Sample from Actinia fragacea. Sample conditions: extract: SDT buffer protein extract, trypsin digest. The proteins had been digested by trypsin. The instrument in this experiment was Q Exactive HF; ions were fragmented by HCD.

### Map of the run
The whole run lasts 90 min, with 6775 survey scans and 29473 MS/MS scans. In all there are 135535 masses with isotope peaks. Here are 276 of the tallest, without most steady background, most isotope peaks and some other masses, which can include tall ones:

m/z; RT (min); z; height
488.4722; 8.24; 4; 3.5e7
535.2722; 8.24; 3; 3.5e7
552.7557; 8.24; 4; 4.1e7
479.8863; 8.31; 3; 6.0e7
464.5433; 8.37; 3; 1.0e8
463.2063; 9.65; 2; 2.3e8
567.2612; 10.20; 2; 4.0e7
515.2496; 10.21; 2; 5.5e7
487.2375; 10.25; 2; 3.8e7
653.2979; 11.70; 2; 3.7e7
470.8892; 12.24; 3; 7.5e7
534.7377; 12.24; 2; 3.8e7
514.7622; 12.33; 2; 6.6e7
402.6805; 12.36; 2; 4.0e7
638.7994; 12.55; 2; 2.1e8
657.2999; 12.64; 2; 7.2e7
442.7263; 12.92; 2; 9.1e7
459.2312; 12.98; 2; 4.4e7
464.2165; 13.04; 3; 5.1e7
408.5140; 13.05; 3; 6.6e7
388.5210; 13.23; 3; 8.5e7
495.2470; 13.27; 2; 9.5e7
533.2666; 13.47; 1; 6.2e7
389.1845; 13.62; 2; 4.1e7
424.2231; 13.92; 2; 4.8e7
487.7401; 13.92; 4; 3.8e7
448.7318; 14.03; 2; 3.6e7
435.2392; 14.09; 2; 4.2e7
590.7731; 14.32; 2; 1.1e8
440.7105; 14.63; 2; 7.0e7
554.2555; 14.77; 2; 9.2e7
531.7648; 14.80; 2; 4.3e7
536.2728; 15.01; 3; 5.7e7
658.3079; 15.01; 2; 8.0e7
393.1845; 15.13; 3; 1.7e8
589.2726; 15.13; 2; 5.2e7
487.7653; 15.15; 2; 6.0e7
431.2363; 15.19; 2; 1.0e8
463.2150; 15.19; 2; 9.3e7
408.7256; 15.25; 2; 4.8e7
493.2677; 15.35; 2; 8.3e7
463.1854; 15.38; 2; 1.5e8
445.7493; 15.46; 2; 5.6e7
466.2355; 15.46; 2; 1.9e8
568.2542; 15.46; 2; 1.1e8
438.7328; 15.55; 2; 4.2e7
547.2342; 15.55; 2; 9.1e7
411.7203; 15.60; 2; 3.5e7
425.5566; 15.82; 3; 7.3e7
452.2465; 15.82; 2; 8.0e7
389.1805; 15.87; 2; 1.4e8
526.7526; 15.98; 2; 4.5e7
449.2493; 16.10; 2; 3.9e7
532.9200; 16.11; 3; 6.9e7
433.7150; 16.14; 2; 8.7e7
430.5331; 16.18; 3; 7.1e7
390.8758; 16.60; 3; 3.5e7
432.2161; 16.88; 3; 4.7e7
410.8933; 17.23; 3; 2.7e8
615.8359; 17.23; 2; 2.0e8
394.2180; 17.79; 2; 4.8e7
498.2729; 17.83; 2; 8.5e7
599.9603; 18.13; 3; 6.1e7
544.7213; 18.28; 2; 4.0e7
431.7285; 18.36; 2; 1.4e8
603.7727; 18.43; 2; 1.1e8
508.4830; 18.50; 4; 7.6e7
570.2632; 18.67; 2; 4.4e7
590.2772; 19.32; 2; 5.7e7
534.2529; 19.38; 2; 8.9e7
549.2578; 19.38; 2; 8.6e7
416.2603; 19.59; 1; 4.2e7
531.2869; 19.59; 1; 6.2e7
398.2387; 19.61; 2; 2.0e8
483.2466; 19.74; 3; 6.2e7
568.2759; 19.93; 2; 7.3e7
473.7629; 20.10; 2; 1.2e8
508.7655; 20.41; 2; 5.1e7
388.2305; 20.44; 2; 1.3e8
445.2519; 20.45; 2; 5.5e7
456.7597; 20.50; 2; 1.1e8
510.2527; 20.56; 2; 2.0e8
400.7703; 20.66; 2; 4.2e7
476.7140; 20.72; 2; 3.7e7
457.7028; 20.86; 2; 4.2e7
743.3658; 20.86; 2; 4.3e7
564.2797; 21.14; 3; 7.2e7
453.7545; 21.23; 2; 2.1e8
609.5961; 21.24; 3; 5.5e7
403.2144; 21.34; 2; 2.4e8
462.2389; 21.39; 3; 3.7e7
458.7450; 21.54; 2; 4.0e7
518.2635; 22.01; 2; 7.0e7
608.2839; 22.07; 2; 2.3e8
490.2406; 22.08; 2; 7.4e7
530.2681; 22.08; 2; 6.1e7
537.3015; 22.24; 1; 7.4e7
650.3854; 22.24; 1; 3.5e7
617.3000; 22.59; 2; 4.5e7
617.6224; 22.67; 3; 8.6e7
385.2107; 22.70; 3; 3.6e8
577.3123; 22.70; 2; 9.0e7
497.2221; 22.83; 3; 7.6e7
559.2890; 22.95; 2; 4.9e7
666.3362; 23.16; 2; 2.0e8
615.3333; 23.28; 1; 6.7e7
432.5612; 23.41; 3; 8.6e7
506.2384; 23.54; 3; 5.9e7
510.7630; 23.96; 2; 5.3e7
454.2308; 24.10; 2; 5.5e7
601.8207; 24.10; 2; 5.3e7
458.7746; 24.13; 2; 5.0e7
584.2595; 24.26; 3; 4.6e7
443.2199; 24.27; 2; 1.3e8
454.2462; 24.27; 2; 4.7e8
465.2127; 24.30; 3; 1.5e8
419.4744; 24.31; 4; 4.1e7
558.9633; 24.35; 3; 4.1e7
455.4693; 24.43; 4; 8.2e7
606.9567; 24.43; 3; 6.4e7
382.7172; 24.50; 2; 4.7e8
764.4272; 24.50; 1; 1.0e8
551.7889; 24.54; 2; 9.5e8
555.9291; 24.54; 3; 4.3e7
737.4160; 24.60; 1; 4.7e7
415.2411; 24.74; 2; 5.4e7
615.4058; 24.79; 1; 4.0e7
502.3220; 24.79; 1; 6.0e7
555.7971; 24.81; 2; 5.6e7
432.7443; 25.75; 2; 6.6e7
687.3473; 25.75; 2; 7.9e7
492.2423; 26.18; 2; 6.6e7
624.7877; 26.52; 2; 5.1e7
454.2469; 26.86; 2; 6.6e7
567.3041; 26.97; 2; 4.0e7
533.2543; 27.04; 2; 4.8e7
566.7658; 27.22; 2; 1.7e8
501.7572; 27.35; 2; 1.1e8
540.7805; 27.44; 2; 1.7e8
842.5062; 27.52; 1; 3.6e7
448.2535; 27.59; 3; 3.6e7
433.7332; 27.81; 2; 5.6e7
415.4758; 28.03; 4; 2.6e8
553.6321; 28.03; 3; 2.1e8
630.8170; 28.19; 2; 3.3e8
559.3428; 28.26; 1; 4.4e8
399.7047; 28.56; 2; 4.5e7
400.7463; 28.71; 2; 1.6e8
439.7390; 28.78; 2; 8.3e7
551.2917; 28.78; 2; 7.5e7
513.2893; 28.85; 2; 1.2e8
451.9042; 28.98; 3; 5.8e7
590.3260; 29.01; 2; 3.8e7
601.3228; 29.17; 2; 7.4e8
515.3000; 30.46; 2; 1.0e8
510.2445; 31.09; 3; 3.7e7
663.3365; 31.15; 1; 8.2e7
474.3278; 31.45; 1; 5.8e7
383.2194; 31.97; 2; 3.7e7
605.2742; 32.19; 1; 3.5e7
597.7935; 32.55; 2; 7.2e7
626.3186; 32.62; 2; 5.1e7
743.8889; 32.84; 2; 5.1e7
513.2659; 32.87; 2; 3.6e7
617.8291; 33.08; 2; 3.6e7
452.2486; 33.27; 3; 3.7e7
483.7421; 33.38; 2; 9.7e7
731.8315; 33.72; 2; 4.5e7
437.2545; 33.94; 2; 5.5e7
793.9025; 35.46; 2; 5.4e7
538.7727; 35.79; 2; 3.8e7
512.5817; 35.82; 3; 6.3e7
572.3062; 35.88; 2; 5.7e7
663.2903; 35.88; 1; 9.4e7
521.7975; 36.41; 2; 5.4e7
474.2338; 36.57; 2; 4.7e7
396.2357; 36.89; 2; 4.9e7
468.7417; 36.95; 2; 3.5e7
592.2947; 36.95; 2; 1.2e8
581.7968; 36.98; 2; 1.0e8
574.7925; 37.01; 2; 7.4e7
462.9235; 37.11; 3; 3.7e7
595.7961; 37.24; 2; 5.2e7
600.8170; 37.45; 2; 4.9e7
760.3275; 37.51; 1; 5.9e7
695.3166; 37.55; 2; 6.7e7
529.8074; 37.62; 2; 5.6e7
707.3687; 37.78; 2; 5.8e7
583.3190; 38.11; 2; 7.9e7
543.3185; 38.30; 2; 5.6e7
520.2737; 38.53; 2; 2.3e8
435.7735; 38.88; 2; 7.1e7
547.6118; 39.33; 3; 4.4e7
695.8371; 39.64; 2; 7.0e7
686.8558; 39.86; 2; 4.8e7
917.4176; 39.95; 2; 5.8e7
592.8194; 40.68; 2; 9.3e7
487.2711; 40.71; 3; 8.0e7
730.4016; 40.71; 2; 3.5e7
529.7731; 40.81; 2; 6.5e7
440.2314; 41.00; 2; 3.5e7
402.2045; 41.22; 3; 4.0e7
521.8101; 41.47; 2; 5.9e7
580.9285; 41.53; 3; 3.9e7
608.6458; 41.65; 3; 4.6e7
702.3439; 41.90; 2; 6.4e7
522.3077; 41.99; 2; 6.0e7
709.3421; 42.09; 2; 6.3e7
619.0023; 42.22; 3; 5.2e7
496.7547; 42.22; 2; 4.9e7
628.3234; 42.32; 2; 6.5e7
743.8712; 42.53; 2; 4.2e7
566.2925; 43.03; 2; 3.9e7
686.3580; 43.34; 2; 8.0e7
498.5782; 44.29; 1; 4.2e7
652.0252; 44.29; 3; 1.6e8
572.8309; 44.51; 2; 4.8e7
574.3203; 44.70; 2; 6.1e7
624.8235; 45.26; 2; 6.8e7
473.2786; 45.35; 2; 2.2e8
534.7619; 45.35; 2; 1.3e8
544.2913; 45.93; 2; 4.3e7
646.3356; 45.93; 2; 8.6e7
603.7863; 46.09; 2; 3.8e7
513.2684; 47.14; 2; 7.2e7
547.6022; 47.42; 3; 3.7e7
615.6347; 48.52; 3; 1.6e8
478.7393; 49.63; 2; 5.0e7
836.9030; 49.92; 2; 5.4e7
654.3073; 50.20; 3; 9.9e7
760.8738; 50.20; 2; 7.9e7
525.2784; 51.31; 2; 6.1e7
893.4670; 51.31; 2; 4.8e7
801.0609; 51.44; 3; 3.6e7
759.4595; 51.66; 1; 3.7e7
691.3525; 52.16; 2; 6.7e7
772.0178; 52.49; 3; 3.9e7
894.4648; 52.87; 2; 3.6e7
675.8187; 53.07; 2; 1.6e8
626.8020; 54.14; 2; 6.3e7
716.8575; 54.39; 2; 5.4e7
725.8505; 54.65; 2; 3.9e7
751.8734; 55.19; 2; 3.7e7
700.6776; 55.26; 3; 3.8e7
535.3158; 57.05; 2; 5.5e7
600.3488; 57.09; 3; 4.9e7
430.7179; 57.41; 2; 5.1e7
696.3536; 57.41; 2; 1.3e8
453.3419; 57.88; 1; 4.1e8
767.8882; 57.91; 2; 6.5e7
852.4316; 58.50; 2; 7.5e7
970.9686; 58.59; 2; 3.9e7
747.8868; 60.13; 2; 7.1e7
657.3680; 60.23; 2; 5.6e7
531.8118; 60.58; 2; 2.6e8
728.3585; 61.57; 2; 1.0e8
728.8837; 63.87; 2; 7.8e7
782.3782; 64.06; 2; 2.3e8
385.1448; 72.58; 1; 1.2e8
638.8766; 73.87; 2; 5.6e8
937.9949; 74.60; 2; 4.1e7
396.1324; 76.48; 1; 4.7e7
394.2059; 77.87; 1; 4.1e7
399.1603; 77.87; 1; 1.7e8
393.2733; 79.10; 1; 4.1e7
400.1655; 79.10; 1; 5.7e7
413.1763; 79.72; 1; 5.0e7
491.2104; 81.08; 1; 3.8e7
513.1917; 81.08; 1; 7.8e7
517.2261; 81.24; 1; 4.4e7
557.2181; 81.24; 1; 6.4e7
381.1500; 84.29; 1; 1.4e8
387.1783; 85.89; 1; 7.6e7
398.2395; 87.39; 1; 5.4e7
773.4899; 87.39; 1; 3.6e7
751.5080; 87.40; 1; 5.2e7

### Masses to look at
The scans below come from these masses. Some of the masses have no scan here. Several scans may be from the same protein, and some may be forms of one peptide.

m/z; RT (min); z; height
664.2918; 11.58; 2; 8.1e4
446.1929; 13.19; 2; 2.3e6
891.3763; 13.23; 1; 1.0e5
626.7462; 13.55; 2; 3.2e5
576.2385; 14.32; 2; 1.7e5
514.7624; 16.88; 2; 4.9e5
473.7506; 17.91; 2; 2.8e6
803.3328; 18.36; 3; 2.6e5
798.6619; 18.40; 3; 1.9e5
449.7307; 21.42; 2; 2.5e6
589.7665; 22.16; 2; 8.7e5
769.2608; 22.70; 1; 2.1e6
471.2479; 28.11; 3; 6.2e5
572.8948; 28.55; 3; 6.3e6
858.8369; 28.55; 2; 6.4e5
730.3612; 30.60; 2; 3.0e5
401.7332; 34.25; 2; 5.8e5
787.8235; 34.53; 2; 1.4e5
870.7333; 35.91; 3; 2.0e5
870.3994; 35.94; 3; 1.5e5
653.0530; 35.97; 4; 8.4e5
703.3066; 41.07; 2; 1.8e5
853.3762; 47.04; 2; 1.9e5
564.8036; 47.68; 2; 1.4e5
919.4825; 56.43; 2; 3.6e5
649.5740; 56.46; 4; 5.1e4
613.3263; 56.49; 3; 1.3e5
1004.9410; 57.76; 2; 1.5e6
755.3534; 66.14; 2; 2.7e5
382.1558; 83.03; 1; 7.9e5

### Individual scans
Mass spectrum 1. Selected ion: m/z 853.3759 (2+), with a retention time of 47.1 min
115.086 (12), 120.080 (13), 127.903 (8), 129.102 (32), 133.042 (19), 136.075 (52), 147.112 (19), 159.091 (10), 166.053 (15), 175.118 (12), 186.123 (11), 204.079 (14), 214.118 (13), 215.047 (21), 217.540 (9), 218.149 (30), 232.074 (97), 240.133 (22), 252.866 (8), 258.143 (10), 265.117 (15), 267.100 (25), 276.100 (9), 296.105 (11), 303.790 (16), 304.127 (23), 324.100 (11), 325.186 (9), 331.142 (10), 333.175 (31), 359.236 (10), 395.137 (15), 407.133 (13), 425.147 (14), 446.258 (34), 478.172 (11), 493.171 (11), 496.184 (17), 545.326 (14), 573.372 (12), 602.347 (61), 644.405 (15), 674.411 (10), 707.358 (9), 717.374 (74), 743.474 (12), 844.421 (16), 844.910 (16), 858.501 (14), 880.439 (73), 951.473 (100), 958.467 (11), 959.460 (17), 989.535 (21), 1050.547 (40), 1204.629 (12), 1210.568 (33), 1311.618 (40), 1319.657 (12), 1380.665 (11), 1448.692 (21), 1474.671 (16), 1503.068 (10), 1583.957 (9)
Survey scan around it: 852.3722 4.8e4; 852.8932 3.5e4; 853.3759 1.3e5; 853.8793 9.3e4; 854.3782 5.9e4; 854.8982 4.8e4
Fragment ions: 147.112 is y1 | 218.149 is y2 | 333.175 is y3 | 446.258 is y4 | 545.326 is y5 | 602.347 is y6 | 717.374 is y7 | 880.439 is y8 | 951.473 is y9 | 1050.547 is y10 | 1210.568 is y11 | 1311.618 is y12 | 1474.671 is y13 | 232.074 is b2 | 395.137 is b3 | 496.184 is b4 | 129.102 is y1-H2O | 478.172 is b4-H2O | 204.079 is a2 | 265.117 is internal YT | 296.105 is internal C(+57.02)Y-CO | 324.100 is internal C(+57.02)Y | 331.142 is internal C(+57.02)VA | 407.133 is internal C(+57.02)YT-H2O | 425.147 is internal C(+57.02)YT | 133.042 is Imm-C(cam) | 136.075 is Imm-Y
Peptide: AC(+57.02)YTC(+57.02)VAYN(+0.98)GVLDAK, probability 99%
From: Hemicentin-1-like (LOC116308725, A0A6P8J4T8, Actinia tenebrosa)

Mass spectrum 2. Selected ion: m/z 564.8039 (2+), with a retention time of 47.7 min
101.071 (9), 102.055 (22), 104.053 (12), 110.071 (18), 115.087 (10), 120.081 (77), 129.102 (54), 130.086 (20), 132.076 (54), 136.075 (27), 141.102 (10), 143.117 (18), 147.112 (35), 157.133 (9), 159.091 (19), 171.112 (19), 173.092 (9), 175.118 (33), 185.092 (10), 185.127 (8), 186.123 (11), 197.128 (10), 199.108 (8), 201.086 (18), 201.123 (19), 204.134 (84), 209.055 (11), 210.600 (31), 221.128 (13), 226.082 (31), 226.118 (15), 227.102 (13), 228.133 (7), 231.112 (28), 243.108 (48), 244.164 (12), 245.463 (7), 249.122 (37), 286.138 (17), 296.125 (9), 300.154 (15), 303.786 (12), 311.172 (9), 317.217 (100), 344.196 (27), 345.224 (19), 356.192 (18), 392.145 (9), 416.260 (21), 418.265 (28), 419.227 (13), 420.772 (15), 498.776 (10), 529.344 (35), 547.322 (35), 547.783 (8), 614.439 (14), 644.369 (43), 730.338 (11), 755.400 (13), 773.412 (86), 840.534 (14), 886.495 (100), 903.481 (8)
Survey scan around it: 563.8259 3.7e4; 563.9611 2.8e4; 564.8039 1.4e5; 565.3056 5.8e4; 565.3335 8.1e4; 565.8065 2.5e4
Fragment ions: 175.118 is y1 | 345.224 is y3 | 416.260 is y4 | 529.344 is y5 | 644.369 is y6 | 773.412 is y7 | 886.495 is y8 | 243.108 is b2 | 356.192 is b3 | 755.400 is y7-H2O | 498.776 is y9-H2O²⁺ | 226.082 is b2-NH3 | 300.154 is internal DLA | 101.071 is Imm-Q | 102.055 is Imm-E
Peptide: NQLEDLAGLR, probability 99%
From: General vesicular transport factor p115-like (LOC116292308, A0A6P8HRX1, Actinia tenebrosa)

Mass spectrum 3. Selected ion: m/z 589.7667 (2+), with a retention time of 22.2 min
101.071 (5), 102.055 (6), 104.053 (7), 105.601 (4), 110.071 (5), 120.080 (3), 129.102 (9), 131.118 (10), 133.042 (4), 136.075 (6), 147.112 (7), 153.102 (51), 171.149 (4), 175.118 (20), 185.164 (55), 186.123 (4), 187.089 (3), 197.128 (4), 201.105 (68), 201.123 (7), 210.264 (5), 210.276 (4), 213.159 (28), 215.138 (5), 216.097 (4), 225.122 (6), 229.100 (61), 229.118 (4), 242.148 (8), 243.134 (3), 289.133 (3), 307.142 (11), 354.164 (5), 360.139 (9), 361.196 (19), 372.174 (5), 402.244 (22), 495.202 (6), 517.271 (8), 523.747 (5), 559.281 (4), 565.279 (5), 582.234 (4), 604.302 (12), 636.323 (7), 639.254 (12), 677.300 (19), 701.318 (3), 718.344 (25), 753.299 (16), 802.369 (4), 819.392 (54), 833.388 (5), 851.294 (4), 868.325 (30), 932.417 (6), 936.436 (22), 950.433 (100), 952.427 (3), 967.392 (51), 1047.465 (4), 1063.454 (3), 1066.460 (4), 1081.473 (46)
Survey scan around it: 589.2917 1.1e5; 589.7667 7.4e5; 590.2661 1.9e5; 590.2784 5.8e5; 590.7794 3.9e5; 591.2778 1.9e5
Fragment ions: 175.118 is y1 | 402.244 is y3 | 517.271 is y4 | 604.302 is y5 | 718.344 is y6 | 819.392 is y7 | 950.433 is y8 | 1081.473 is y9 | 229.100 is b2 | 360.139 is b3 | 701.318 is y6-NH3 | 802.369 is y7-NH3 | 932.417 is y8-H2O | 1063.454 is y9-H2O | 201.105 is a2 | 201.123 is internal DL-CO | 216.097 is internal TN | 229.118 is internal DL | 104.053 is Imm-M
Peptide: PMMTNSDLNR, probability 99%
From: 60S ribosomal protein L4-like (LOC116300912, A0A6P8IGA8, Actinia tenebrosa)

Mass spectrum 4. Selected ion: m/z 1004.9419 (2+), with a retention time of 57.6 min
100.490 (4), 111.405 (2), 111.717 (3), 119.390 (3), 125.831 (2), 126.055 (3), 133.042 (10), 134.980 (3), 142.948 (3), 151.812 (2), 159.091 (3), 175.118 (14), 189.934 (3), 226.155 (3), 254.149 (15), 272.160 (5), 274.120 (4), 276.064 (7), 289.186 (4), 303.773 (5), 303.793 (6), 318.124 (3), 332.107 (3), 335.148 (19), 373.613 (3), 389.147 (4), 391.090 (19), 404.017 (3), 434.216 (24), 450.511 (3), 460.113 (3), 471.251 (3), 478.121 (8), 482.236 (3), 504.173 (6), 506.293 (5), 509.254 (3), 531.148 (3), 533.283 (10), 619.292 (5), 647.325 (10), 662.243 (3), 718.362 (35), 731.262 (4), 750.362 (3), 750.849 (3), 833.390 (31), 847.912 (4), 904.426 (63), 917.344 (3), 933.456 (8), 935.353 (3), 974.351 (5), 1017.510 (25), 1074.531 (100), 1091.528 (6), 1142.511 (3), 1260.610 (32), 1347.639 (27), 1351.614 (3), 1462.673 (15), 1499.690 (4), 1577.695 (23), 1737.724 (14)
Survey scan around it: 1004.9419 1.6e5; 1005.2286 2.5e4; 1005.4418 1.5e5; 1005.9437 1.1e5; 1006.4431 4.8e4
Fragment ions: nothing assigned
Peptide: none found

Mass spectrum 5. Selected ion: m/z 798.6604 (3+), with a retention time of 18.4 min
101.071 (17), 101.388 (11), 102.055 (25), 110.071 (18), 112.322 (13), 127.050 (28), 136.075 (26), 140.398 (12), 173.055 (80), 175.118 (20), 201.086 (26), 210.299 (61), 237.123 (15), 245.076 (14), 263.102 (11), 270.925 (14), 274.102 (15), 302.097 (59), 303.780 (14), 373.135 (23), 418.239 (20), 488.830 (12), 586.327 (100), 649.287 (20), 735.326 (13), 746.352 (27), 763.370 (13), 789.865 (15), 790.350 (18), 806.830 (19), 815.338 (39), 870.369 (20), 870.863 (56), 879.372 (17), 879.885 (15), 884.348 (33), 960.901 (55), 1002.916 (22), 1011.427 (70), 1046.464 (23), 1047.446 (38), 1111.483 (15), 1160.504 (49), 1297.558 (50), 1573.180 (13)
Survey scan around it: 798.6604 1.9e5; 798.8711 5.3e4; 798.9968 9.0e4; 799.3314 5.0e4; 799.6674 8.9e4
Fragment ions: 175.118 is y1 | 418.239 is y4 | 586.327 is y6 | 746.352 is y7 | 1046.464 is y10 | 1160.504 is y11 | 1297.558 is y12 | 649.287 is y12²⁺ | 735.326 is y14²⁺ | 815.338 is y15²⁺ | 879.372 is y16²⁺ | 960.901 is y17²⁺ | 1011.427 is y18²⁺ | 173.055 is b2 | 302.097 is b3 | 373.135 is b4 | 806.830 is y15-NH3²⁺ | 870.369 is y16-H2O²⁺ | 870.863 is y16-NH3²⁺ | 1002.916 is y18-NH3²⁺ | 274.102 is a3 | 201.086 is internal EA | 245.076 is internal DE | 101.071 is Imm-Q | 102.055 is Imm-E | 110.071 is Imm-H | 136.075 is Imm-Y
Peptide: GDEATYQC(+57.02)TAHNGNEC(+57.02)PAATAR, probability 99%
From: Hemicentin-1-like (LOC116308725, A0A6P8J4T8, Actinia tenebrosa)

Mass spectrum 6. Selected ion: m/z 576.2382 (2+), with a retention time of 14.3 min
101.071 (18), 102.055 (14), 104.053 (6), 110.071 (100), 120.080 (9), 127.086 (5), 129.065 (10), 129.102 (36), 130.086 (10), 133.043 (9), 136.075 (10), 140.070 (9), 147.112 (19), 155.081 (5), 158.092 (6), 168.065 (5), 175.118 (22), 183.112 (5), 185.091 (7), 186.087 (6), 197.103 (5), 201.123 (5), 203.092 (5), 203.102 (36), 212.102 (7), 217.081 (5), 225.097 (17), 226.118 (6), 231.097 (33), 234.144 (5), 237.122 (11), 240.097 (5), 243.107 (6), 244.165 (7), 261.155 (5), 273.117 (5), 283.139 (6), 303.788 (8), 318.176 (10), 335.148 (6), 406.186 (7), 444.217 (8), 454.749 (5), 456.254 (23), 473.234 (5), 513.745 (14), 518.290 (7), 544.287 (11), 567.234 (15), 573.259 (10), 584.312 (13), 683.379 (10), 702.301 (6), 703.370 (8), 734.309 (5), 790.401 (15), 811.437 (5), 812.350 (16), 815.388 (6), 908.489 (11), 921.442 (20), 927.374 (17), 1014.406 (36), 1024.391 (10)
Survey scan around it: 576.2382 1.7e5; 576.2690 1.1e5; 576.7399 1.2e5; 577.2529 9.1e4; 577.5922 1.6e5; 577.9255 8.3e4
Fragment ions: 175.118 is y1 | 406.186 is y3 | 812.350 is y6 | 927.374 is y7 | 1014.406 is y8 | 225.097 is b2 | 158.092 is y1-NH3 | 197.103 is a2 | 567.234 is precursor-H2O²⁺ | 110.071 is Imm-H | 120.080 is Imm-F | 133.043 is Imm-C(cam)
Peptide: HSDC(+57.02)FVC(+57.02)AR, probability 99%
From: Four and a half LIM domains protein 2-like (LOC116299766, A0A6P8IAU5, Actinia tenebrosa)

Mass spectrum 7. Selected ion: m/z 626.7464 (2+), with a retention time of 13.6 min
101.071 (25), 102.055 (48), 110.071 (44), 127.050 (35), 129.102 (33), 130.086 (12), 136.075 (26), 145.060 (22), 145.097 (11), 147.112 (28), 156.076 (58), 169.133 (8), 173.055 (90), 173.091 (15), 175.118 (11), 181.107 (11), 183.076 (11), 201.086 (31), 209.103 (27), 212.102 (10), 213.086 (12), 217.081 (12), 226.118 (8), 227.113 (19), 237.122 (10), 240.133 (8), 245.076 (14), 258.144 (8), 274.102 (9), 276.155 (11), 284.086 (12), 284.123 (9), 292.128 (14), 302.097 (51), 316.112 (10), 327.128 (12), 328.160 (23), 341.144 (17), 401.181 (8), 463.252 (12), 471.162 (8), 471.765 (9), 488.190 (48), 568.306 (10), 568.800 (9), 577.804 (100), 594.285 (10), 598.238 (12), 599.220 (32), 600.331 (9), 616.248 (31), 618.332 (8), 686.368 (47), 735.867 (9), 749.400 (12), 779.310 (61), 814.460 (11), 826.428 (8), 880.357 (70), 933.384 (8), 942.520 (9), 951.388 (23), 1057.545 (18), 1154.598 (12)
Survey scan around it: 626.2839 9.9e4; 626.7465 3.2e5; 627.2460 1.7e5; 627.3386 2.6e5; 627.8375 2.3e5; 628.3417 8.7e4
Relative to scan 5, the neutral mass is about 1141.48 Da lighter. Shared peaks include that scan's b2 and b3. Moved by the same mass: scan 5's y12 to 156.076 (y1 here).
Fragment ions: 156.076 is y1 | 227.113 is y2 | 328.160 is y3 | 488.190 is y4 | 616.248 is y5 | 779.310 is y6 | 880.357 is y7 | 951.388 is y8 | 598.238 is y10²⁺ | 173.055 is b2 | 302.097 is b3 | 209.103 is y2-H2O | 599.220 is y5-NH3 | 933.384 is y8-H2O | 284.086 is b3-H2O | 145.060 is a2 | 274.102 is a3 | 145.097 is internal AT-CO | 173.091 is internal AT | 183.076 is internal EA-H2O | 201.086 is internal EA | 217.081 is internal DE-CO | 245.076 is internal DE | 292.128 is internal YQ | 316.112 is internal DEA | 101.071 is Imm-Q | 102.055 is Imm-E | 110.071 is Imm-H | 136.075 is Imm-Y
Peptide: GDEATYQC(+57.02)TAH, probability 99%
From: Hemicentin-1-like (LOC116308725, A0A6P8J4T8, Actinia tenebrosa)

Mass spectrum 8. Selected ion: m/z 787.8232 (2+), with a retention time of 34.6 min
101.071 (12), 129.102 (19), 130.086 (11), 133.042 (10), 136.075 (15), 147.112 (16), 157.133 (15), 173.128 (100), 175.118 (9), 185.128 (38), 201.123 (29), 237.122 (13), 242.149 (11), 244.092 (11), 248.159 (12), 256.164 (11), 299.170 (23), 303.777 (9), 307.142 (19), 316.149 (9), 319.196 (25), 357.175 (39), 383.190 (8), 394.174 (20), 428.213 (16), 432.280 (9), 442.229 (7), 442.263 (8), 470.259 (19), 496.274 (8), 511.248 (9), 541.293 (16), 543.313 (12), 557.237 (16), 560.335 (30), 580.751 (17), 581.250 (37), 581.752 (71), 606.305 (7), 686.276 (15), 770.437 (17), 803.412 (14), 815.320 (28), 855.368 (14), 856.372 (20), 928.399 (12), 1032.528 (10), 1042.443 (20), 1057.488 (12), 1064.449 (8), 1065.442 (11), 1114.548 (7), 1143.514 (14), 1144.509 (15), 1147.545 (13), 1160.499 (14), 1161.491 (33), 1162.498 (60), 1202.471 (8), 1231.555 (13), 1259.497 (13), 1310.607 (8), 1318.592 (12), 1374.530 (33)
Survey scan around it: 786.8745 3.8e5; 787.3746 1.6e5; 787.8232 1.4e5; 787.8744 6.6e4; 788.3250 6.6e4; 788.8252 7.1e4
Fragment ions: 147.112 is y1 | 307.142 is y2 | 394.174 is y3 | 557.237 is y4 | 686.276 is y5 | 815.320 is y6 | 928.399 is y7 | 1042.443 is y8 | 1202.471 is y9 | 1259.497 is y10 | 1374.530 is y11 | 201.123 is b2 | 316.149 is b3 | 129.102 is y1-H2O | 130.086 is y1-NH3 | 173.128 is a2 | 357.175 is internal NLE | 133.042 is Imm-C(cam) | 136.075 is Imm-Y
Peptide: SIDGC(+57.02)NLEEYSC(+57.02)K, probability 99%
From: Hemicentin-1-like (LOC116308725, A0A6P8J4T8, Actinia tenebrosa)

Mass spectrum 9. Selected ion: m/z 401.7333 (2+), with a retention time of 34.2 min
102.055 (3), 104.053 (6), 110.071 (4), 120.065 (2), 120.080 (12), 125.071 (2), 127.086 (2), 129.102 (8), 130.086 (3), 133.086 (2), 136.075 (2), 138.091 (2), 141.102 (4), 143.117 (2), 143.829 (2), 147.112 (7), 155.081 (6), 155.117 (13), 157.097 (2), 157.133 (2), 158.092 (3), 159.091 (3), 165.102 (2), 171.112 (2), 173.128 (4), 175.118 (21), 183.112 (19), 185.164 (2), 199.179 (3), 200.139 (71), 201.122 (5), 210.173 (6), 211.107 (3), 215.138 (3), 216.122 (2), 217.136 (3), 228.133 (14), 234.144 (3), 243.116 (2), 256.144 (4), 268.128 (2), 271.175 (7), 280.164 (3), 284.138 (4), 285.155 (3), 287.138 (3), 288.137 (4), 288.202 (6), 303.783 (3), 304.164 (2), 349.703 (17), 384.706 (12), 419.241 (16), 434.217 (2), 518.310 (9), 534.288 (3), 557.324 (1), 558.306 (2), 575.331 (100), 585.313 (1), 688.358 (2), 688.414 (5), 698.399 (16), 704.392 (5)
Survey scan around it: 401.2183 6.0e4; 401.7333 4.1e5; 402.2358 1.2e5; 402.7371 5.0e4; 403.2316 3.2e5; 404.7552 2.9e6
Fragment ions: 175.118 is y1 | 288.202 is y2 | 419.241 is y3 | 518.310 is y4 | 575.331 is y5 | 688.414 is y6 | 228.133 is b2 | 285.155 is b3 | 158.092 is y1-NH3 | 271.175 is y2-NH3 | 558.306 is y5-NH3 | 211.107 is b2-NH3 | 268.128 is b3-NH3 | 200.139 is a2 | 129.102 is internal GV-CO | 143.117 is internal LG-CO | 157.097 is internal GV | 171.112 is internal LG | 288.137 is internal GVM | 104.053 is Imm-M
Peptide: NLGVMLR, probability 99%
From: 60S ribosomal protein L4-like (LOC116300912, A0A6P8IGA8, Actinia tenebrosa)

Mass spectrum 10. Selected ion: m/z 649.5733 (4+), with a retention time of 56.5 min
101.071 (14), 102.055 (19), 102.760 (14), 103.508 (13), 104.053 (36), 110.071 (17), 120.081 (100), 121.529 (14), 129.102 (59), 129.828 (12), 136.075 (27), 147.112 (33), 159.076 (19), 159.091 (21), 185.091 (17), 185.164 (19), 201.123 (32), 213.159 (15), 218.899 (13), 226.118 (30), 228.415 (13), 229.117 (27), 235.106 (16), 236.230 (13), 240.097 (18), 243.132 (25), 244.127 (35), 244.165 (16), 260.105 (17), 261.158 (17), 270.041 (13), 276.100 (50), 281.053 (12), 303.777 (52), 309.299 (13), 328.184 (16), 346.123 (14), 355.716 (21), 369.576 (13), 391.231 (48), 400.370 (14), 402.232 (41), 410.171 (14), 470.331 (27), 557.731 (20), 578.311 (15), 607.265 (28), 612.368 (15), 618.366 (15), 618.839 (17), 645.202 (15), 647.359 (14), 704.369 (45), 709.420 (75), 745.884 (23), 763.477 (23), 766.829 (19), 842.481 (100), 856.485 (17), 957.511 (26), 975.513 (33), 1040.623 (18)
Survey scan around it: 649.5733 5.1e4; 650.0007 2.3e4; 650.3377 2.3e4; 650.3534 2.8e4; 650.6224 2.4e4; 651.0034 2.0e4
Fragment ions: 147.112 is y1 | 402.232 is y4 | 612.368 is y6 | 709.420 is y7 | 856.485 is y8 | 557.731 is b10²⁺ | 607.265 is b11²⁺ | 129.102 is y1-H2O | 102.055 is Imm-E | 110.071 is Imm-H | 120.081 is Imm-F
Peptide: HSKDDSEVSEVLNPSNFPPLPTGK selected as M+1, probability 85%; something unlisted, probability 15%
From: La-related protein 4B-like isoform X1 (LOC116303462, A0A6P8IPR5, Actinia tenebrosa)

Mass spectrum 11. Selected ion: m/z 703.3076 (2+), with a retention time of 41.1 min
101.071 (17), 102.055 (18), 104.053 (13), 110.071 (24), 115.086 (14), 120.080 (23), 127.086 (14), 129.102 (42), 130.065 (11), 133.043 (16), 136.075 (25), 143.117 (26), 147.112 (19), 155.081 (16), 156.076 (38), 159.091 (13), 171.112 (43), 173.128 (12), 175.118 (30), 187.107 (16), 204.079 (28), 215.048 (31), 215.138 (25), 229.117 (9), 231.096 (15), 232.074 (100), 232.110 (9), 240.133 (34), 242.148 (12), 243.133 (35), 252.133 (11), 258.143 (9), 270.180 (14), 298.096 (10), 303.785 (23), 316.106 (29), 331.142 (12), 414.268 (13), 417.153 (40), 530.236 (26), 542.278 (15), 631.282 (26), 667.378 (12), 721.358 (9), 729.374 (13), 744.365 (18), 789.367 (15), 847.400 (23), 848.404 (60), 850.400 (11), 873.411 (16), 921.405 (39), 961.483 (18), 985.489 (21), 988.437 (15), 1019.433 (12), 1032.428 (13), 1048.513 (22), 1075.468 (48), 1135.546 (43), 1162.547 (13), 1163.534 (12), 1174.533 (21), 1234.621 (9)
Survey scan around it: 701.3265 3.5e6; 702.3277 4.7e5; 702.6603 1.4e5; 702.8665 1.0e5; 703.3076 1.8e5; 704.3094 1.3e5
Fragment ions: 156.076 is y1 | 316.106 is y2 | 417.153 is y3 | 530.236 is y4 | 631.282 is y5 | 744.365 is y6 | 873.411 is y7 | 988.437 is y8 | 1075.468 is y9 | 1174.533 is y10 | 232.074 is b2 | 331.142 is b3 | 298.096 is y2-H2O | 204.079 is a2 | 102.055 is Imm-E | 110.071 is Imm-H | 133.043 is Imm-C(cam)
Peptide: AC(+57.02)VSDELTLTC(+57.02)H, probability 99%
From: Hemicentin-1-like (LOC116308725, A0A6P8J4T8, Actinia tenebrosa)

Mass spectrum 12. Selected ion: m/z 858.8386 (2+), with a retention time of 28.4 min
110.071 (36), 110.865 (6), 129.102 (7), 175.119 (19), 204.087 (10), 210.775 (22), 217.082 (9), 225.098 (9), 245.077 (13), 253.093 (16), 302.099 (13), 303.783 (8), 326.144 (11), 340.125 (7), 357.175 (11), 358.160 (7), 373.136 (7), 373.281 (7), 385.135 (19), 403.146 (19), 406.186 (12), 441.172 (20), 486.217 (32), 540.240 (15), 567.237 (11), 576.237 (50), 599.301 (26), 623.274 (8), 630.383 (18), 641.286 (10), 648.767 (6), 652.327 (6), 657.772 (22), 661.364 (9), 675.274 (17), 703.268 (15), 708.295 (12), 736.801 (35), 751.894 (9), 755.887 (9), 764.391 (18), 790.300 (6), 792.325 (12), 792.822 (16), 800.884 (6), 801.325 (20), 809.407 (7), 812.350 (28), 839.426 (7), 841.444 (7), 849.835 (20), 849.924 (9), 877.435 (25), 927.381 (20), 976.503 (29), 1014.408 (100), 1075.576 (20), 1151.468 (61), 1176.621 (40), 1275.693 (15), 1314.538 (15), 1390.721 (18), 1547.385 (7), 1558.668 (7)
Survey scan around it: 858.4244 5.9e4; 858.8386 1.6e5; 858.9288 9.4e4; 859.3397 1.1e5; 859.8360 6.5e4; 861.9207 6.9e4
Relative to scan 6, the neutral mass is about 565.20 Da heavier. The peaks in common include scan 6's y1, y3, y6, y7 and y8. Moved by the same mass: that scan's b2 to 790.300 (b7 here).
Fragment ions: 175.119 is y1 | 406.186 is y3 | 652.327 is y5 | 812.350 is y6 | 927.381 is y7 | 1014.408 is y8 | 1151.468 is y9 | 576.237 is y9²⁺ | 1314.538 is y10 | 657.772 is y10²⁺ | 708.295 is y11²⁺ | 736.801 is y12²⁺ | 801.325 is y13²⁺ | 245.077 is b2 | 302.099 is b3 | 403.146 is b4 | 703.268 is b6 | 790.300 is b7 | 567.237 is y9-H2O²⁺ | 648.767 is y10-H2O²⁺ | 792.325 is y13-H2O²⁺ | 792.822 is y13-NH3²⁺ | 385.135 is b4-H2O | 217.082 is a2 | 675.274 is a6 | 849.835 is precursor-H2O²⁺ | 225.098 is internal HS | 340.125 is internal HSD | 110.071 is Imm-H
Peptide: DEGTYHSDC(+57.02)FVC(+57.02)AR, probability 99%
From: Four and a half LIM domains protein 2-like (LOC116299766, A0A6P8IAU5, Actinia tenebrosa)

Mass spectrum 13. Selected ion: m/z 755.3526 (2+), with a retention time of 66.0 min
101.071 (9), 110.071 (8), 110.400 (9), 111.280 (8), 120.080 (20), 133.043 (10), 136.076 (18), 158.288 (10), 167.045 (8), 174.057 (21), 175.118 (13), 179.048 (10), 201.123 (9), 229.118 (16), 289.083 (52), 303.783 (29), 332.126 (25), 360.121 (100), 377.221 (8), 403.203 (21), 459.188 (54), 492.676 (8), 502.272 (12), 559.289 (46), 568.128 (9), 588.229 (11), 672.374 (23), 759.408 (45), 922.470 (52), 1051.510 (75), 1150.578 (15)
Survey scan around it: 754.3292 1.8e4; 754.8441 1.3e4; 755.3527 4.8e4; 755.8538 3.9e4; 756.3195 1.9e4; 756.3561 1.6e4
Fragment ions: 175.118 is y1 | 403.203 is y3 | 502.272 is y4 | 559.289 is y5 | 672.374 is y6 | 759.408 is y7 | 922.470 is y8 | 1051.510 is y9 | 1150.578 is y10 | 174.057 is b1 | 289.083 is b2 | 360.121 is b3 | 459.188 is b4 | 588.229 is b5 | 332.126 is a3 | 201.123 is internal SI | 229.118 is internal VE | 136.076 is Imm-Y
Peptide: (+42.01)-MDAVEYSIGVNNR, probability 99%
From: Plasminogen activator inhibitor 1 RNA-binding protein-like isoform X1 (LOC116301688, A0A6P8IIE3, Actinia tenebrosa)

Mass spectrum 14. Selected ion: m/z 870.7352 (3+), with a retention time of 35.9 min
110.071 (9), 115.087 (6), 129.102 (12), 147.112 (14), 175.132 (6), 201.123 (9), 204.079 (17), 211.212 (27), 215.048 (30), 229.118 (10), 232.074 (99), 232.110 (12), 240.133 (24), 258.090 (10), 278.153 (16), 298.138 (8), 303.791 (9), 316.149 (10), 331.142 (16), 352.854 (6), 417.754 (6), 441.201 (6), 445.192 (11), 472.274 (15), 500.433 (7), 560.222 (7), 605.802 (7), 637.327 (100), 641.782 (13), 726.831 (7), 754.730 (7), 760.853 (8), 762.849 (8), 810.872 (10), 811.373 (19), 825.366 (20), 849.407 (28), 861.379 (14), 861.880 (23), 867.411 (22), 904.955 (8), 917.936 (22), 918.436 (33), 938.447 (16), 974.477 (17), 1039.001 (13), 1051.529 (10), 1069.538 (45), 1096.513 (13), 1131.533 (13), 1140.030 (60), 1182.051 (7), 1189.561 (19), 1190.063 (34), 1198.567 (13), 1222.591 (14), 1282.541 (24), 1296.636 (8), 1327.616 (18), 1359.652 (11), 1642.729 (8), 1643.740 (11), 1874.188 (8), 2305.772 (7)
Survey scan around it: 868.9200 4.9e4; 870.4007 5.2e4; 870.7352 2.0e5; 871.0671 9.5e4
Fragment ions: 637.327 is y5 | 849.407 is y7 | 1222.591 is y11 | 1359.652 is y12 | 810.872 is y14²⁺ | 867.411 is y15²⁺ | 917.936 is y16²⁺ | 974.477 is y17²⁺ | 1039.001 is y18²⁺ | 1096.513 is y19²⁺ | 1140.030 is y20²⁺ | 1189.561 is y21²⁺ | 232.074 is b2 | 331.142 is b3 | 204.079 is a2 | 445.192 is internal SDEL | 110.071 is Imm-H | 811.373 is y14²⁺ isotope | 918.436 is y16²⁺ isotope | 1190.063 is y21²⁺ isotope
Peptide: AC(+57.02)VSDELTLTC(+57.02)HTSGKPDPTTYR selected as M+1, probability 99%
From: Hemicentin-1-like (LOC116308725, A0A6P8J4T8, Actinia tenebrosa)

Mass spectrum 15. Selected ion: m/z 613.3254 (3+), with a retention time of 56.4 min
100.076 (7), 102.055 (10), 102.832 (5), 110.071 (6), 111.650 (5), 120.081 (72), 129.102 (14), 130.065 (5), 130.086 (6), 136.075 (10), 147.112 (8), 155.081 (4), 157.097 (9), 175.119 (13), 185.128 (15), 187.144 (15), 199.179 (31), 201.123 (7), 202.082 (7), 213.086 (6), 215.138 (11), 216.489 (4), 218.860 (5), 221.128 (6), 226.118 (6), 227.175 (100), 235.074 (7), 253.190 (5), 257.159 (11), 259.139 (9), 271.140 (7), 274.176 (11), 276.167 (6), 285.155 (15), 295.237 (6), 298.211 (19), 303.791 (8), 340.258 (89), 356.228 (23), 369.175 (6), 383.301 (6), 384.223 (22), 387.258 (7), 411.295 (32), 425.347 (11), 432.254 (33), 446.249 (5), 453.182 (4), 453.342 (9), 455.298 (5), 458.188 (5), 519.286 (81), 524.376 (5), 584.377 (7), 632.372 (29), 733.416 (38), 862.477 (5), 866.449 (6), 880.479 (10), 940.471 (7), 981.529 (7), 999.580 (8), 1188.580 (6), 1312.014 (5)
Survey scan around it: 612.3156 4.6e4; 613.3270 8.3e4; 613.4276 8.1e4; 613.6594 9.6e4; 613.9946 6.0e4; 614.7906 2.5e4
Fragment ions: 175.119 is y1 | 276.167 is y2 | 432.254 is y4 | 519.286 is y5 | 632.372 is y6 | 733.416 is y7 | 880.479 is y8 | 981.529 is y9 | 157.097 is b2 | 271.140 is b4 | 384.223 is b5 | 259.139 is y2-NH3 | 862.477 is y8-H2O | 940.471 is b11-H2O | 1188.580 is b13-H2O | 129.102 is a2 | 356.228 is a5 | 285.155 is internal GGGI | 102.055 is Imm-E | 120.081 is Imm-F
Peptide: VGGGIVGSTETFTISGVTR, probability 99%
From: Hemicentin-1-like (LOC116308725, A0A6P8J4T8, Actinia tenebrosa)

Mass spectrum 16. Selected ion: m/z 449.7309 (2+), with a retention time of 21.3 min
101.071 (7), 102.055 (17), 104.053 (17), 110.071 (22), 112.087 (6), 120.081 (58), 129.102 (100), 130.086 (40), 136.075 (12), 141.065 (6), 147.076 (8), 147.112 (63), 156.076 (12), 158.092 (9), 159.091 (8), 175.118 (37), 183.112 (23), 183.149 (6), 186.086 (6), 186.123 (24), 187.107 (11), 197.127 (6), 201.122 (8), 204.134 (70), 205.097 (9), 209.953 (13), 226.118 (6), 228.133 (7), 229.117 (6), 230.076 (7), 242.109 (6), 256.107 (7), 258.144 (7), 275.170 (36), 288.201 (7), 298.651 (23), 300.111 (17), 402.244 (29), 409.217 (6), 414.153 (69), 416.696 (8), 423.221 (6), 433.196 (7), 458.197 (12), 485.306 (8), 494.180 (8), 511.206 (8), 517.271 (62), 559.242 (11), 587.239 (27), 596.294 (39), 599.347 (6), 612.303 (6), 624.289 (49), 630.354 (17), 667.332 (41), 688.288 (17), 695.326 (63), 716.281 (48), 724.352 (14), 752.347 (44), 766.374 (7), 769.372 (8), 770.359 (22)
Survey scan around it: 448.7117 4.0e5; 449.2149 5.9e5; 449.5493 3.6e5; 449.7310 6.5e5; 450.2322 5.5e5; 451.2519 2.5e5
Fragment ions: 147.112 is y1 | 204.134 is y2 | 275.170 is y3 | 485.306 is y5 | 599.347 is y6 | 300.111 is b2 | 414.153 is b3 | 511.206 is b4 | 256.107 is b4²⁺ | 624.289 is b5 | 695.326 is b6 | 752.347 is b7 | 129.102 is y1-H2O | 130.086 is y1-NH3 | 186.123 is y2-H2O | 187.107 is y2-NH3 | 258.144 is y3-NH3 | 494.180 is b4-NH3 | 596.294 is a5 | 667.332 is a6 | 724.352 is a7 | 112.087 is Imm-R-NH3
Peptide: C(+39.99)RNPLAGK, probability 75%; something unlisted, probability 25%
From: Four and a half LIM domains protein 2-like (LOC116299766, A0A6P8IAU5, Actinia tenebrosa), if the peptide is right

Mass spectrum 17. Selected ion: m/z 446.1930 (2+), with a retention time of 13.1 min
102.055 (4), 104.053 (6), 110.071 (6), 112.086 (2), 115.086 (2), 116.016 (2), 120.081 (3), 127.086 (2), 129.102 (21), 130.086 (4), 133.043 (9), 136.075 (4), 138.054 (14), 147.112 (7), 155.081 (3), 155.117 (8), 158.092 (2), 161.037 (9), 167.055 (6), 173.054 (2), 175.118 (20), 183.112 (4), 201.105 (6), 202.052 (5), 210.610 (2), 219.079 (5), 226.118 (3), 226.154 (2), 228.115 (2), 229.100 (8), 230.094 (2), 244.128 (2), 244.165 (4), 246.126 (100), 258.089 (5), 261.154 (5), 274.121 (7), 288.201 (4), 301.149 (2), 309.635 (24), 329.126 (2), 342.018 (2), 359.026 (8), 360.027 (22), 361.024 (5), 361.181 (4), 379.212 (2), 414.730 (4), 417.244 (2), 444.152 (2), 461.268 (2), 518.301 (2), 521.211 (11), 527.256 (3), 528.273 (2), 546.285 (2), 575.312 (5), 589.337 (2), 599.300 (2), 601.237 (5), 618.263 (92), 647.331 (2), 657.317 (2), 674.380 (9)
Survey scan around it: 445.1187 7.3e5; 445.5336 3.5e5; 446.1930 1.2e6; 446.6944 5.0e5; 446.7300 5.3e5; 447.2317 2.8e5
Fragment ions: 175.118 is y1 | 361.181 is y3 | 521.211 is y4 | 618.263 is y5 | 309.635 is y5²⁺ | 274.121 is b2 | 158.092 is y1-NH3 | 601.237 is y5-NH3 | 133.043 is a1 | 246.126 is a2 | 230.094 is internal PC(+57.02)-CO | 258.089 is internal PC(+57.02) | 329.126 is internal PC(+57.02)A | 444.152 is internal PC(+57.02)AD | 112.086 is Imm-R-NH3
Peptide: C(+57.02)IPC(+57.02)ADR, probability 90%
From: Four and a half LIM domains protein 2-like (LOC116299766, A0A6P8IAU5, Actinia tenebrosa)

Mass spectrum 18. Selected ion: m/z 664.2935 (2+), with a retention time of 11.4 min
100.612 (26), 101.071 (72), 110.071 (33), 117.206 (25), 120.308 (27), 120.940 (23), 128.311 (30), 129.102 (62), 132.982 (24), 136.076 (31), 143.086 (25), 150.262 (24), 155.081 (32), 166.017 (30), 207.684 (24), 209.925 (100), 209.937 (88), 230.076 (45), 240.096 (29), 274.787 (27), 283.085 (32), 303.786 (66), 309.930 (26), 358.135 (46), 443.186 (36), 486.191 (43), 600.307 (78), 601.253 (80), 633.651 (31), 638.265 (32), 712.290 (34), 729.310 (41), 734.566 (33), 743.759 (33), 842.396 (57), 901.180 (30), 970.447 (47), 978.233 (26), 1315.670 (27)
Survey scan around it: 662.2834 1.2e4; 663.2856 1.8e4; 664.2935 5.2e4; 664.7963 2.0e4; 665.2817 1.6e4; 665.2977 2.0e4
Fragment ions: 443.186 is y4 | 601.253 is y6 | 729.310 is y7 | 842.396 is y8 | 970.447 is y9 | 230.076 is b2 | 358.135 is b3 | 486.191 is b4 | 712.290 is y7-NH3 | 101.071 is Imm-Q | 110.071 is Imm-H
Peptide: NDQQIQSAHGET, probability 99%
From: Hemicentin-1-like (LOC116308725, A0A6P8J4T8, Actinia tenebrosa)

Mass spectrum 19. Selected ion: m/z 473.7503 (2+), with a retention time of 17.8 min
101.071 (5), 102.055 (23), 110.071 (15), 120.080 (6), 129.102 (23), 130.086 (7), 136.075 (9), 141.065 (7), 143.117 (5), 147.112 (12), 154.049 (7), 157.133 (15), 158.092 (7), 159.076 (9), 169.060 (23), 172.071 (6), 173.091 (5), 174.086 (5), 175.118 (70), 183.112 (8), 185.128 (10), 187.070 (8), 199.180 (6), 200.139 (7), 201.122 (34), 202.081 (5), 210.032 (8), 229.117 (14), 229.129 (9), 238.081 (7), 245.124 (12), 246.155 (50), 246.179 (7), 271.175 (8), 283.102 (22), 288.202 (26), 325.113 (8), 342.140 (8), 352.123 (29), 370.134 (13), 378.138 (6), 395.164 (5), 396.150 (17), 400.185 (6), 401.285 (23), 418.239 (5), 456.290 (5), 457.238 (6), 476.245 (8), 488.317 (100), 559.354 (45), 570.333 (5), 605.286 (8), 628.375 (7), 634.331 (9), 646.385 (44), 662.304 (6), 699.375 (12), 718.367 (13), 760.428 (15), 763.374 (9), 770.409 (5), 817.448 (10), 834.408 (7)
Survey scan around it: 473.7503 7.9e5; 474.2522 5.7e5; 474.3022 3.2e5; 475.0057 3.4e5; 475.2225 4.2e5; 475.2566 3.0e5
Fragment ions: 175.118 is y1 | 288.202 is y2 | 401.285 is y3 | 488.317 is y4 | 559.354 is y5 | 646.385 is y6 | 760.428 is y7 | 817.448 is y8 | 187.070 is b2 | 158.092 is y1-NH3 | 271.175 is y2-NH3 | 628.375 is y6-H2O | 169.060 is b2-H2O | 283.102 is b3-H2O | 370.134 is b4-H2O | 102.055 is a1 | 159.076 is a2 | 172.071 is internal GN | 174.086 is internal NS-CO | 183.112 is internal SL-H2O | 201.122 is internal SL | 202.081 is internal NS
Peptide: EGNSASLIR, probability 99%
From: Hemicentin-1-like (LOC116308725, A0A6P8J4T8, Actinia tenebrosa)

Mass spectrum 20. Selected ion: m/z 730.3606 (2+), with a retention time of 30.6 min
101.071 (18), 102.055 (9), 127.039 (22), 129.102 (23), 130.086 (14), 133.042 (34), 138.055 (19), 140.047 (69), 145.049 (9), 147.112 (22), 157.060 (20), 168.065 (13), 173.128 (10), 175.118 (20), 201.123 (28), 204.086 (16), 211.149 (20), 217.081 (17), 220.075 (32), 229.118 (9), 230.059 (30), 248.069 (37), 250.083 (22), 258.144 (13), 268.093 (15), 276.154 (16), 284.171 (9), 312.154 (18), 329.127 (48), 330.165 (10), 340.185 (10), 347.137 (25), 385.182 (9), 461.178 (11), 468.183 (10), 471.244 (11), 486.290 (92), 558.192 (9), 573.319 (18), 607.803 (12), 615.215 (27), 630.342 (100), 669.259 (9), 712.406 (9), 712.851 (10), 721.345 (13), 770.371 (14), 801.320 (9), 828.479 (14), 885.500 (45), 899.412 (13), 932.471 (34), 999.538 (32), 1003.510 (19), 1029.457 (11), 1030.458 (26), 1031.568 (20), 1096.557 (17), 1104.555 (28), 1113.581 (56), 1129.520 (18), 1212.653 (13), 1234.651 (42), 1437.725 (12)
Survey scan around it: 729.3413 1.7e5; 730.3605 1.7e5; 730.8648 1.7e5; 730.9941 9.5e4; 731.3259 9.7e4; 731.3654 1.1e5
Fragment ions: 147.112 is y1 | 276.154 is y2 | 486.290 is y4 | 573.319 is y5 | 630.342 is y6 | 828.479 is y8 | 885.500 is y9 | 999.538 is y10 | 1113.581 is y11 | 1212.653 is y12 | 248.069 is b2 | 347.137 is b3 | 461.178 is b4 | 129.102 is y1-H2O | 130.086 is y1-NH3 | 258.144 is y2-H2O | 1096.557 is y11-NH3 | 230.059 is b2-H2O | 329.127 is b3-H2O | 558.192 is b5-NH3 | 615.215 is b6-NH3 | 133.042 is a1 | 220.075 is a2 | 340.185 is internal PLE | 385.182 is internal VNNG | 102.055 is Imm-E
Peptide: C(+57.02)SVNNGVVGSPLEK, probability 99%
From: Hemicentin-1-like (LOC116308725, A0A6P8J4T8, Actinia tenebrosa)

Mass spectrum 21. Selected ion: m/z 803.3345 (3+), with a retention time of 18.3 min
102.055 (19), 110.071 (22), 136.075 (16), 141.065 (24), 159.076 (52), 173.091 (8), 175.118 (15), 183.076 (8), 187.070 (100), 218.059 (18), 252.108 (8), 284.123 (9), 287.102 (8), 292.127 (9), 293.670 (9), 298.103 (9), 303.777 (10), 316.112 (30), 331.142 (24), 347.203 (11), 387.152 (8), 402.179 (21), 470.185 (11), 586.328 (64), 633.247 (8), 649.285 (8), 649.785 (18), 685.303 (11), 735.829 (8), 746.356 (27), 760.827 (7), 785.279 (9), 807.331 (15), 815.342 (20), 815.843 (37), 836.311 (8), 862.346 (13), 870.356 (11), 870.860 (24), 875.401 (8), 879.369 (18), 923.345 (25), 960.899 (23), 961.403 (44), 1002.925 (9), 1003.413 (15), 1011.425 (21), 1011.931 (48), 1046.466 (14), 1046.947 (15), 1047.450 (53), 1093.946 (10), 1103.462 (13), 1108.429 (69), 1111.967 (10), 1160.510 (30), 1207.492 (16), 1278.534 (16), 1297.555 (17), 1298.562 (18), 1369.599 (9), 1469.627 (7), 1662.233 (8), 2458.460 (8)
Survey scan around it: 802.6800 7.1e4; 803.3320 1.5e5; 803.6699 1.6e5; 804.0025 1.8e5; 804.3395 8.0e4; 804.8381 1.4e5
Fragment ions: nothing assigned
Peptide: unassigned

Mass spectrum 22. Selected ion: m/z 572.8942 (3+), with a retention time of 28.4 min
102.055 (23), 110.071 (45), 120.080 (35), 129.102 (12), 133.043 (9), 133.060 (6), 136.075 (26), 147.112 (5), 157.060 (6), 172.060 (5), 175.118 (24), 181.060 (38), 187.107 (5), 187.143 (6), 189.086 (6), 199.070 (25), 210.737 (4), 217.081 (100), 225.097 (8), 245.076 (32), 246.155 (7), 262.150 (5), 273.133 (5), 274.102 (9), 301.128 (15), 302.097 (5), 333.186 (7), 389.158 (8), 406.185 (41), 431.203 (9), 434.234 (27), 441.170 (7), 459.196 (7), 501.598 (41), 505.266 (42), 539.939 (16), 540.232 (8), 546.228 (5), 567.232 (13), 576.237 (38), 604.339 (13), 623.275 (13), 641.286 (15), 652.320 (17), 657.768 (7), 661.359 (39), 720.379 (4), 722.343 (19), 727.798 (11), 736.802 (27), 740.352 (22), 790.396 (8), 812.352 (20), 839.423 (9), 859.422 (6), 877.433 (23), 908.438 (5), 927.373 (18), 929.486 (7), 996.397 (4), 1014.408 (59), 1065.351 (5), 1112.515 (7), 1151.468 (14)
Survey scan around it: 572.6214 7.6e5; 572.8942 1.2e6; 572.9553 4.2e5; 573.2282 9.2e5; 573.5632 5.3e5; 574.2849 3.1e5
Same neutral mass as scan 12, in a different charge state and at about the same time. The peaks in common include scan 12's y5, y6, y7, y8, y9, y9²⁺, y10²⁺ and y12²⁺.
Fragment ions: 175.118 is y1 | 246.155 is y2 | 406.185 is y3 | 652.320 is y5 | 812.352 is y6 | 927.373 is y7 | 1014.408 is y8 | 1151.468 is y9 | 576.237 is y9²⁺ | 657.768 is y10²⁺ | 736.802 is y12²⁺ | 245.076 is b2 | 302.097 is b3 | 1065.351 is b9 | 389.158 is y3-NH3 | 996.397 is y8-H2O | 727.798 is y12-H2O²⁺ | 217.081 is a2 | 274.102 is a3 | 225.097 is internal HS | 273.133 is internal YH-CO | 301.128 is internal YH | 459.196 is internal GTYH | 102.055 is Imm-E | 110.071 is Imm-H | 120.080 is Imm-F | 133.043 is Imm-C(cam) | 136.075 is Imm-Y
Peptide: DEGTYHSDC(+57.02)FVC(+57.02)AR, probability 99%
From: Four and a half LIM domains protein 2-like (LOC116299766, A0A6P8IAU5, Actinia tenebrosa)

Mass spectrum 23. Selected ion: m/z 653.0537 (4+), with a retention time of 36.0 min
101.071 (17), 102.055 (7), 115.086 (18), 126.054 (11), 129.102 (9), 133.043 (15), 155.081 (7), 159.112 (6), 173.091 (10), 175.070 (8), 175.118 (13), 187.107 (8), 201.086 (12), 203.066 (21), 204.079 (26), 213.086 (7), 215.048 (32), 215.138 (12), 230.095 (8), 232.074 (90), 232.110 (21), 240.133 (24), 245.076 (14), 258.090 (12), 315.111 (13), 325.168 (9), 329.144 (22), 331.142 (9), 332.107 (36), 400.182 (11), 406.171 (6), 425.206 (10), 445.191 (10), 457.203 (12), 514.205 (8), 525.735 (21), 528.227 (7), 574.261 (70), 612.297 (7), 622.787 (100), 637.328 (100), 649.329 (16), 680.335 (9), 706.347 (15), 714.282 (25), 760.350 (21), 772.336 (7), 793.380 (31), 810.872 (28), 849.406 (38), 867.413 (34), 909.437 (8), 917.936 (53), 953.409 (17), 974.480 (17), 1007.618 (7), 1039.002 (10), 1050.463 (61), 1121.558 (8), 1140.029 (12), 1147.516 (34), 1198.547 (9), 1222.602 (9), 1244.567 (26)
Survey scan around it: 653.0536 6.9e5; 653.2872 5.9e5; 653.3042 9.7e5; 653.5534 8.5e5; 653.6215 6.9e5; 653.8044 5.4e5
Fragment ions: 175.118 is y1 | 637.328 is y5 | 849.406 is y7 | 425.206 is y7²⁺ | 1121.558 is y10 | 1222.602 is y11 | 680.335 is y12²⁺ | 760.350 is y13²⁺ | 810.872 is y14²⁺ | 867.413 is y15²⁺ | 917.936 is y16²⁺ | 612.297 is y16³⁺ | 974.480 is y17²⁺ | 1039.002 is y18²⁺ | 1140.029 is y20²⁺ | 793.380 is y21³⁺ | 232.074 is b2 | 331.142 is b3 | 204.079 is a2 | 332.107 is internal SDE | 445.191 is internal SDEL | 102.055 is Imm-E | 133.043 is Imm-C(cam)
Peptide: AC(+57.02)VSDELTLTC(+57.02)HTSGKPDPTTYR, probability 99%
From: Hemicentin-1-like (LOC116308725, A0A6P8J4T8, Actinia tenebrosa)
Further peaks fit a co-eluting peptide: AEQAGPC(+57.02)PPPC(+57.02)SGPFTER, 3+, precursor 653.29. Ions: 201.086 is b2 | 329.144 is b3 | 400.182 is b4 | 457.203 is b5 | 649.329 is y5 | 706.347 is y6 | 714.282 is b7 | 953.409 is y8 | 1050.463 is y9 | 1147.516 is y10 | 1244.567 is y11

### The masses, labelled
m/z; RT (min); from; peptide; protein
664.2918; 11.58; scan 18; NDQQIQSAHGET; Hemicentin-1-like (A0A6P8J4T8)
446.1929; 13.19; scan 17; C(+57.02)IPC(+57.02)ADR; Four and a half LIM domains protein 2-like (A0A6P8IAU5)
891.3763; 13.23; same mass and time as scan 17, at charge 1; C(+57.02)IPC(+57.02)ADR; Four and a half LIM domains protein 2-like (A0A6P8IAU5)
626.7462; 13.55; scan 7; GDEATYQC(+57.02)TAH; Hemicentin-1-like (A0A6P8J4T8)
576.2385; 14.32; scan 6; HSDC(+57.02)FVC(+57.02)AR; Four and a half LIM domains protein 2-like (A0A6P8IAU5)
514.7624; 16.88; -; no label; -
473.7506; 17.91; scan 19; EGNSASLIR; Hemicentin-1-like (A0A6P8J4T8)
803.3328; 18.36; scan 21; no label; -
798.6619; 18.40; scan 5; GDEATYQC(+57.02)TAHNGNEC(+57.02)PAATAR; Hemicentin-1-like (A0A6P8J4T8)
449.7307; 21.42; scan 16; C(+39.99)RNPLAGK (uncertain); Four and a half LIM domains protein 2-like (A0A6P8IAU5), if the peptide is right
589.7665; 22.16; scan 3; PMMTNSDLNR; 60S ribosomal protein L4-like (A0A6P8IGA8)
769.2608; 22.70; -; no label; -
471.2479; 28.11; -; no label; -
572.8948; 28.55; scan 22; DEGTYHSDC(+57.02)FVC(+57.02)AR; Four and a half LIM domains protein 2-like (A0A6P8IAU5)
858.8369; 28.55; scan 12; DEGTYHSDC(+57.02)FVC(+57.02)AR; Four and a half LIM domains protein 2-like (A0A6P8IAU5)
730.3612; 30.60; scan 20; C(+57.02)SVNNGVVGSPLEK; Hemicentin-1-like (A0A6P8J4T8)
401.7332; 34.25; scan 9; NLGVMLR; 60S ribosomal protein L4-like (A0A6P8IGA8)
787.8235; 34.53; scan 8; SIDGC(+57.02)NLEEYSC(+57.02)K; Hemicentin-1-like (A0A6P8J4T8)
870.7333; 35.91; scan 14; AC(+57.02)VSDELTLTC(+57.02)HTSGKPDPTTYR selected as M+1; Hemicentin-1-like (A0A6P8J4T8)
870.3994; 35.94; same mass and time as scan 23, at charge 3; AC(+57.02)VSDELTLTC(+57.02)HTSGKPDPTTYR; Hemicentin-1-like (A0A6P8J4T8)
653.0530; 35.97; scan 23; AC(+57.02)VSDELTLTC(+57.02)HTSGKPDPTTYR; Hemicentin-1-like (A0A6P8J4T8)
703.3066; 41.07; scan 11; AC(+57.02)VSDELTLTC(+57.02)H; Hemicentin-1-like (A0A6P8J4T8)
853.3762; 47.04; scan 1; AC(+57.02)YTC(+57.02)VAYN(+0.98)GVLDAK; Hemicentin-1-like (A0A6P8J4T8)
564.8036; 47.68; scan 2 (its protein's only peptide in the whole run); NQLEDLAGLR; General vesicular transport factor p115-like (A0A6P8HRX1) (rests on one peptide)
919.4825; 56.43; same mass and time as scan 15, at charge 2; VGGGIVGSTETFTISGVTR; Hemicentin-1-like (A0A6P8J4T8)
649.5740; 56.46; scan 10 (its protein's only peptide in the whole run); HSKDDSEVSEVLNPSNFPPLPTGK selected as M+1; La-related protein 4B-like isoform X1 (A0A6P8IPR5) (rests on one peptide)
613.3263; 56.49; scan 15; VGGGIVGSTETFTISGVTR; Hemicentin-1-like (A0A6P8J4T8)
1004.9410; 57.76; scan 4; no label; -
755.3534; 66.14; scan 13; (+42.01)-MDAVEYSIGVNNR; Plasminogen activator inhibitor 1 RNA-binding protein-like isoform X1 (A0A6P8IIE3)
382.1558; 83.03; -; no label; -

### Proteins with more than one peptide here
- Scans 1, 5, 7, 8, 11, 14, 15, 18, 19, 20 and 23: 10 peptides of Hemicentin-1-like (LOC116308725, A0A6P8J4T8, Actinia tenebrosa). These scans cover residues 212-226, 364-382, 477-489, 741-762, 902-910, 933-946, 1139-1161 and 1336-1347 of its 1601 residues.
- Scans 3 and 9: 2 peptides of 60S ribosomal protein L4-like (LOC116300912, A0A6P8IGA8, Actinia tenebrosa). These scans cover residues 280-289 and 319-325 of its 359 residues.
- Scans 6, 12, 17 and 22: 3 peptides of Four and a half LIM domains protein 2-like (LOC116299766, A0A6P8IAU5, Actinia tenebrosa). These scans cover residues 81-94 and 174-180 of its 180 residues. Scan 16 may belong here too.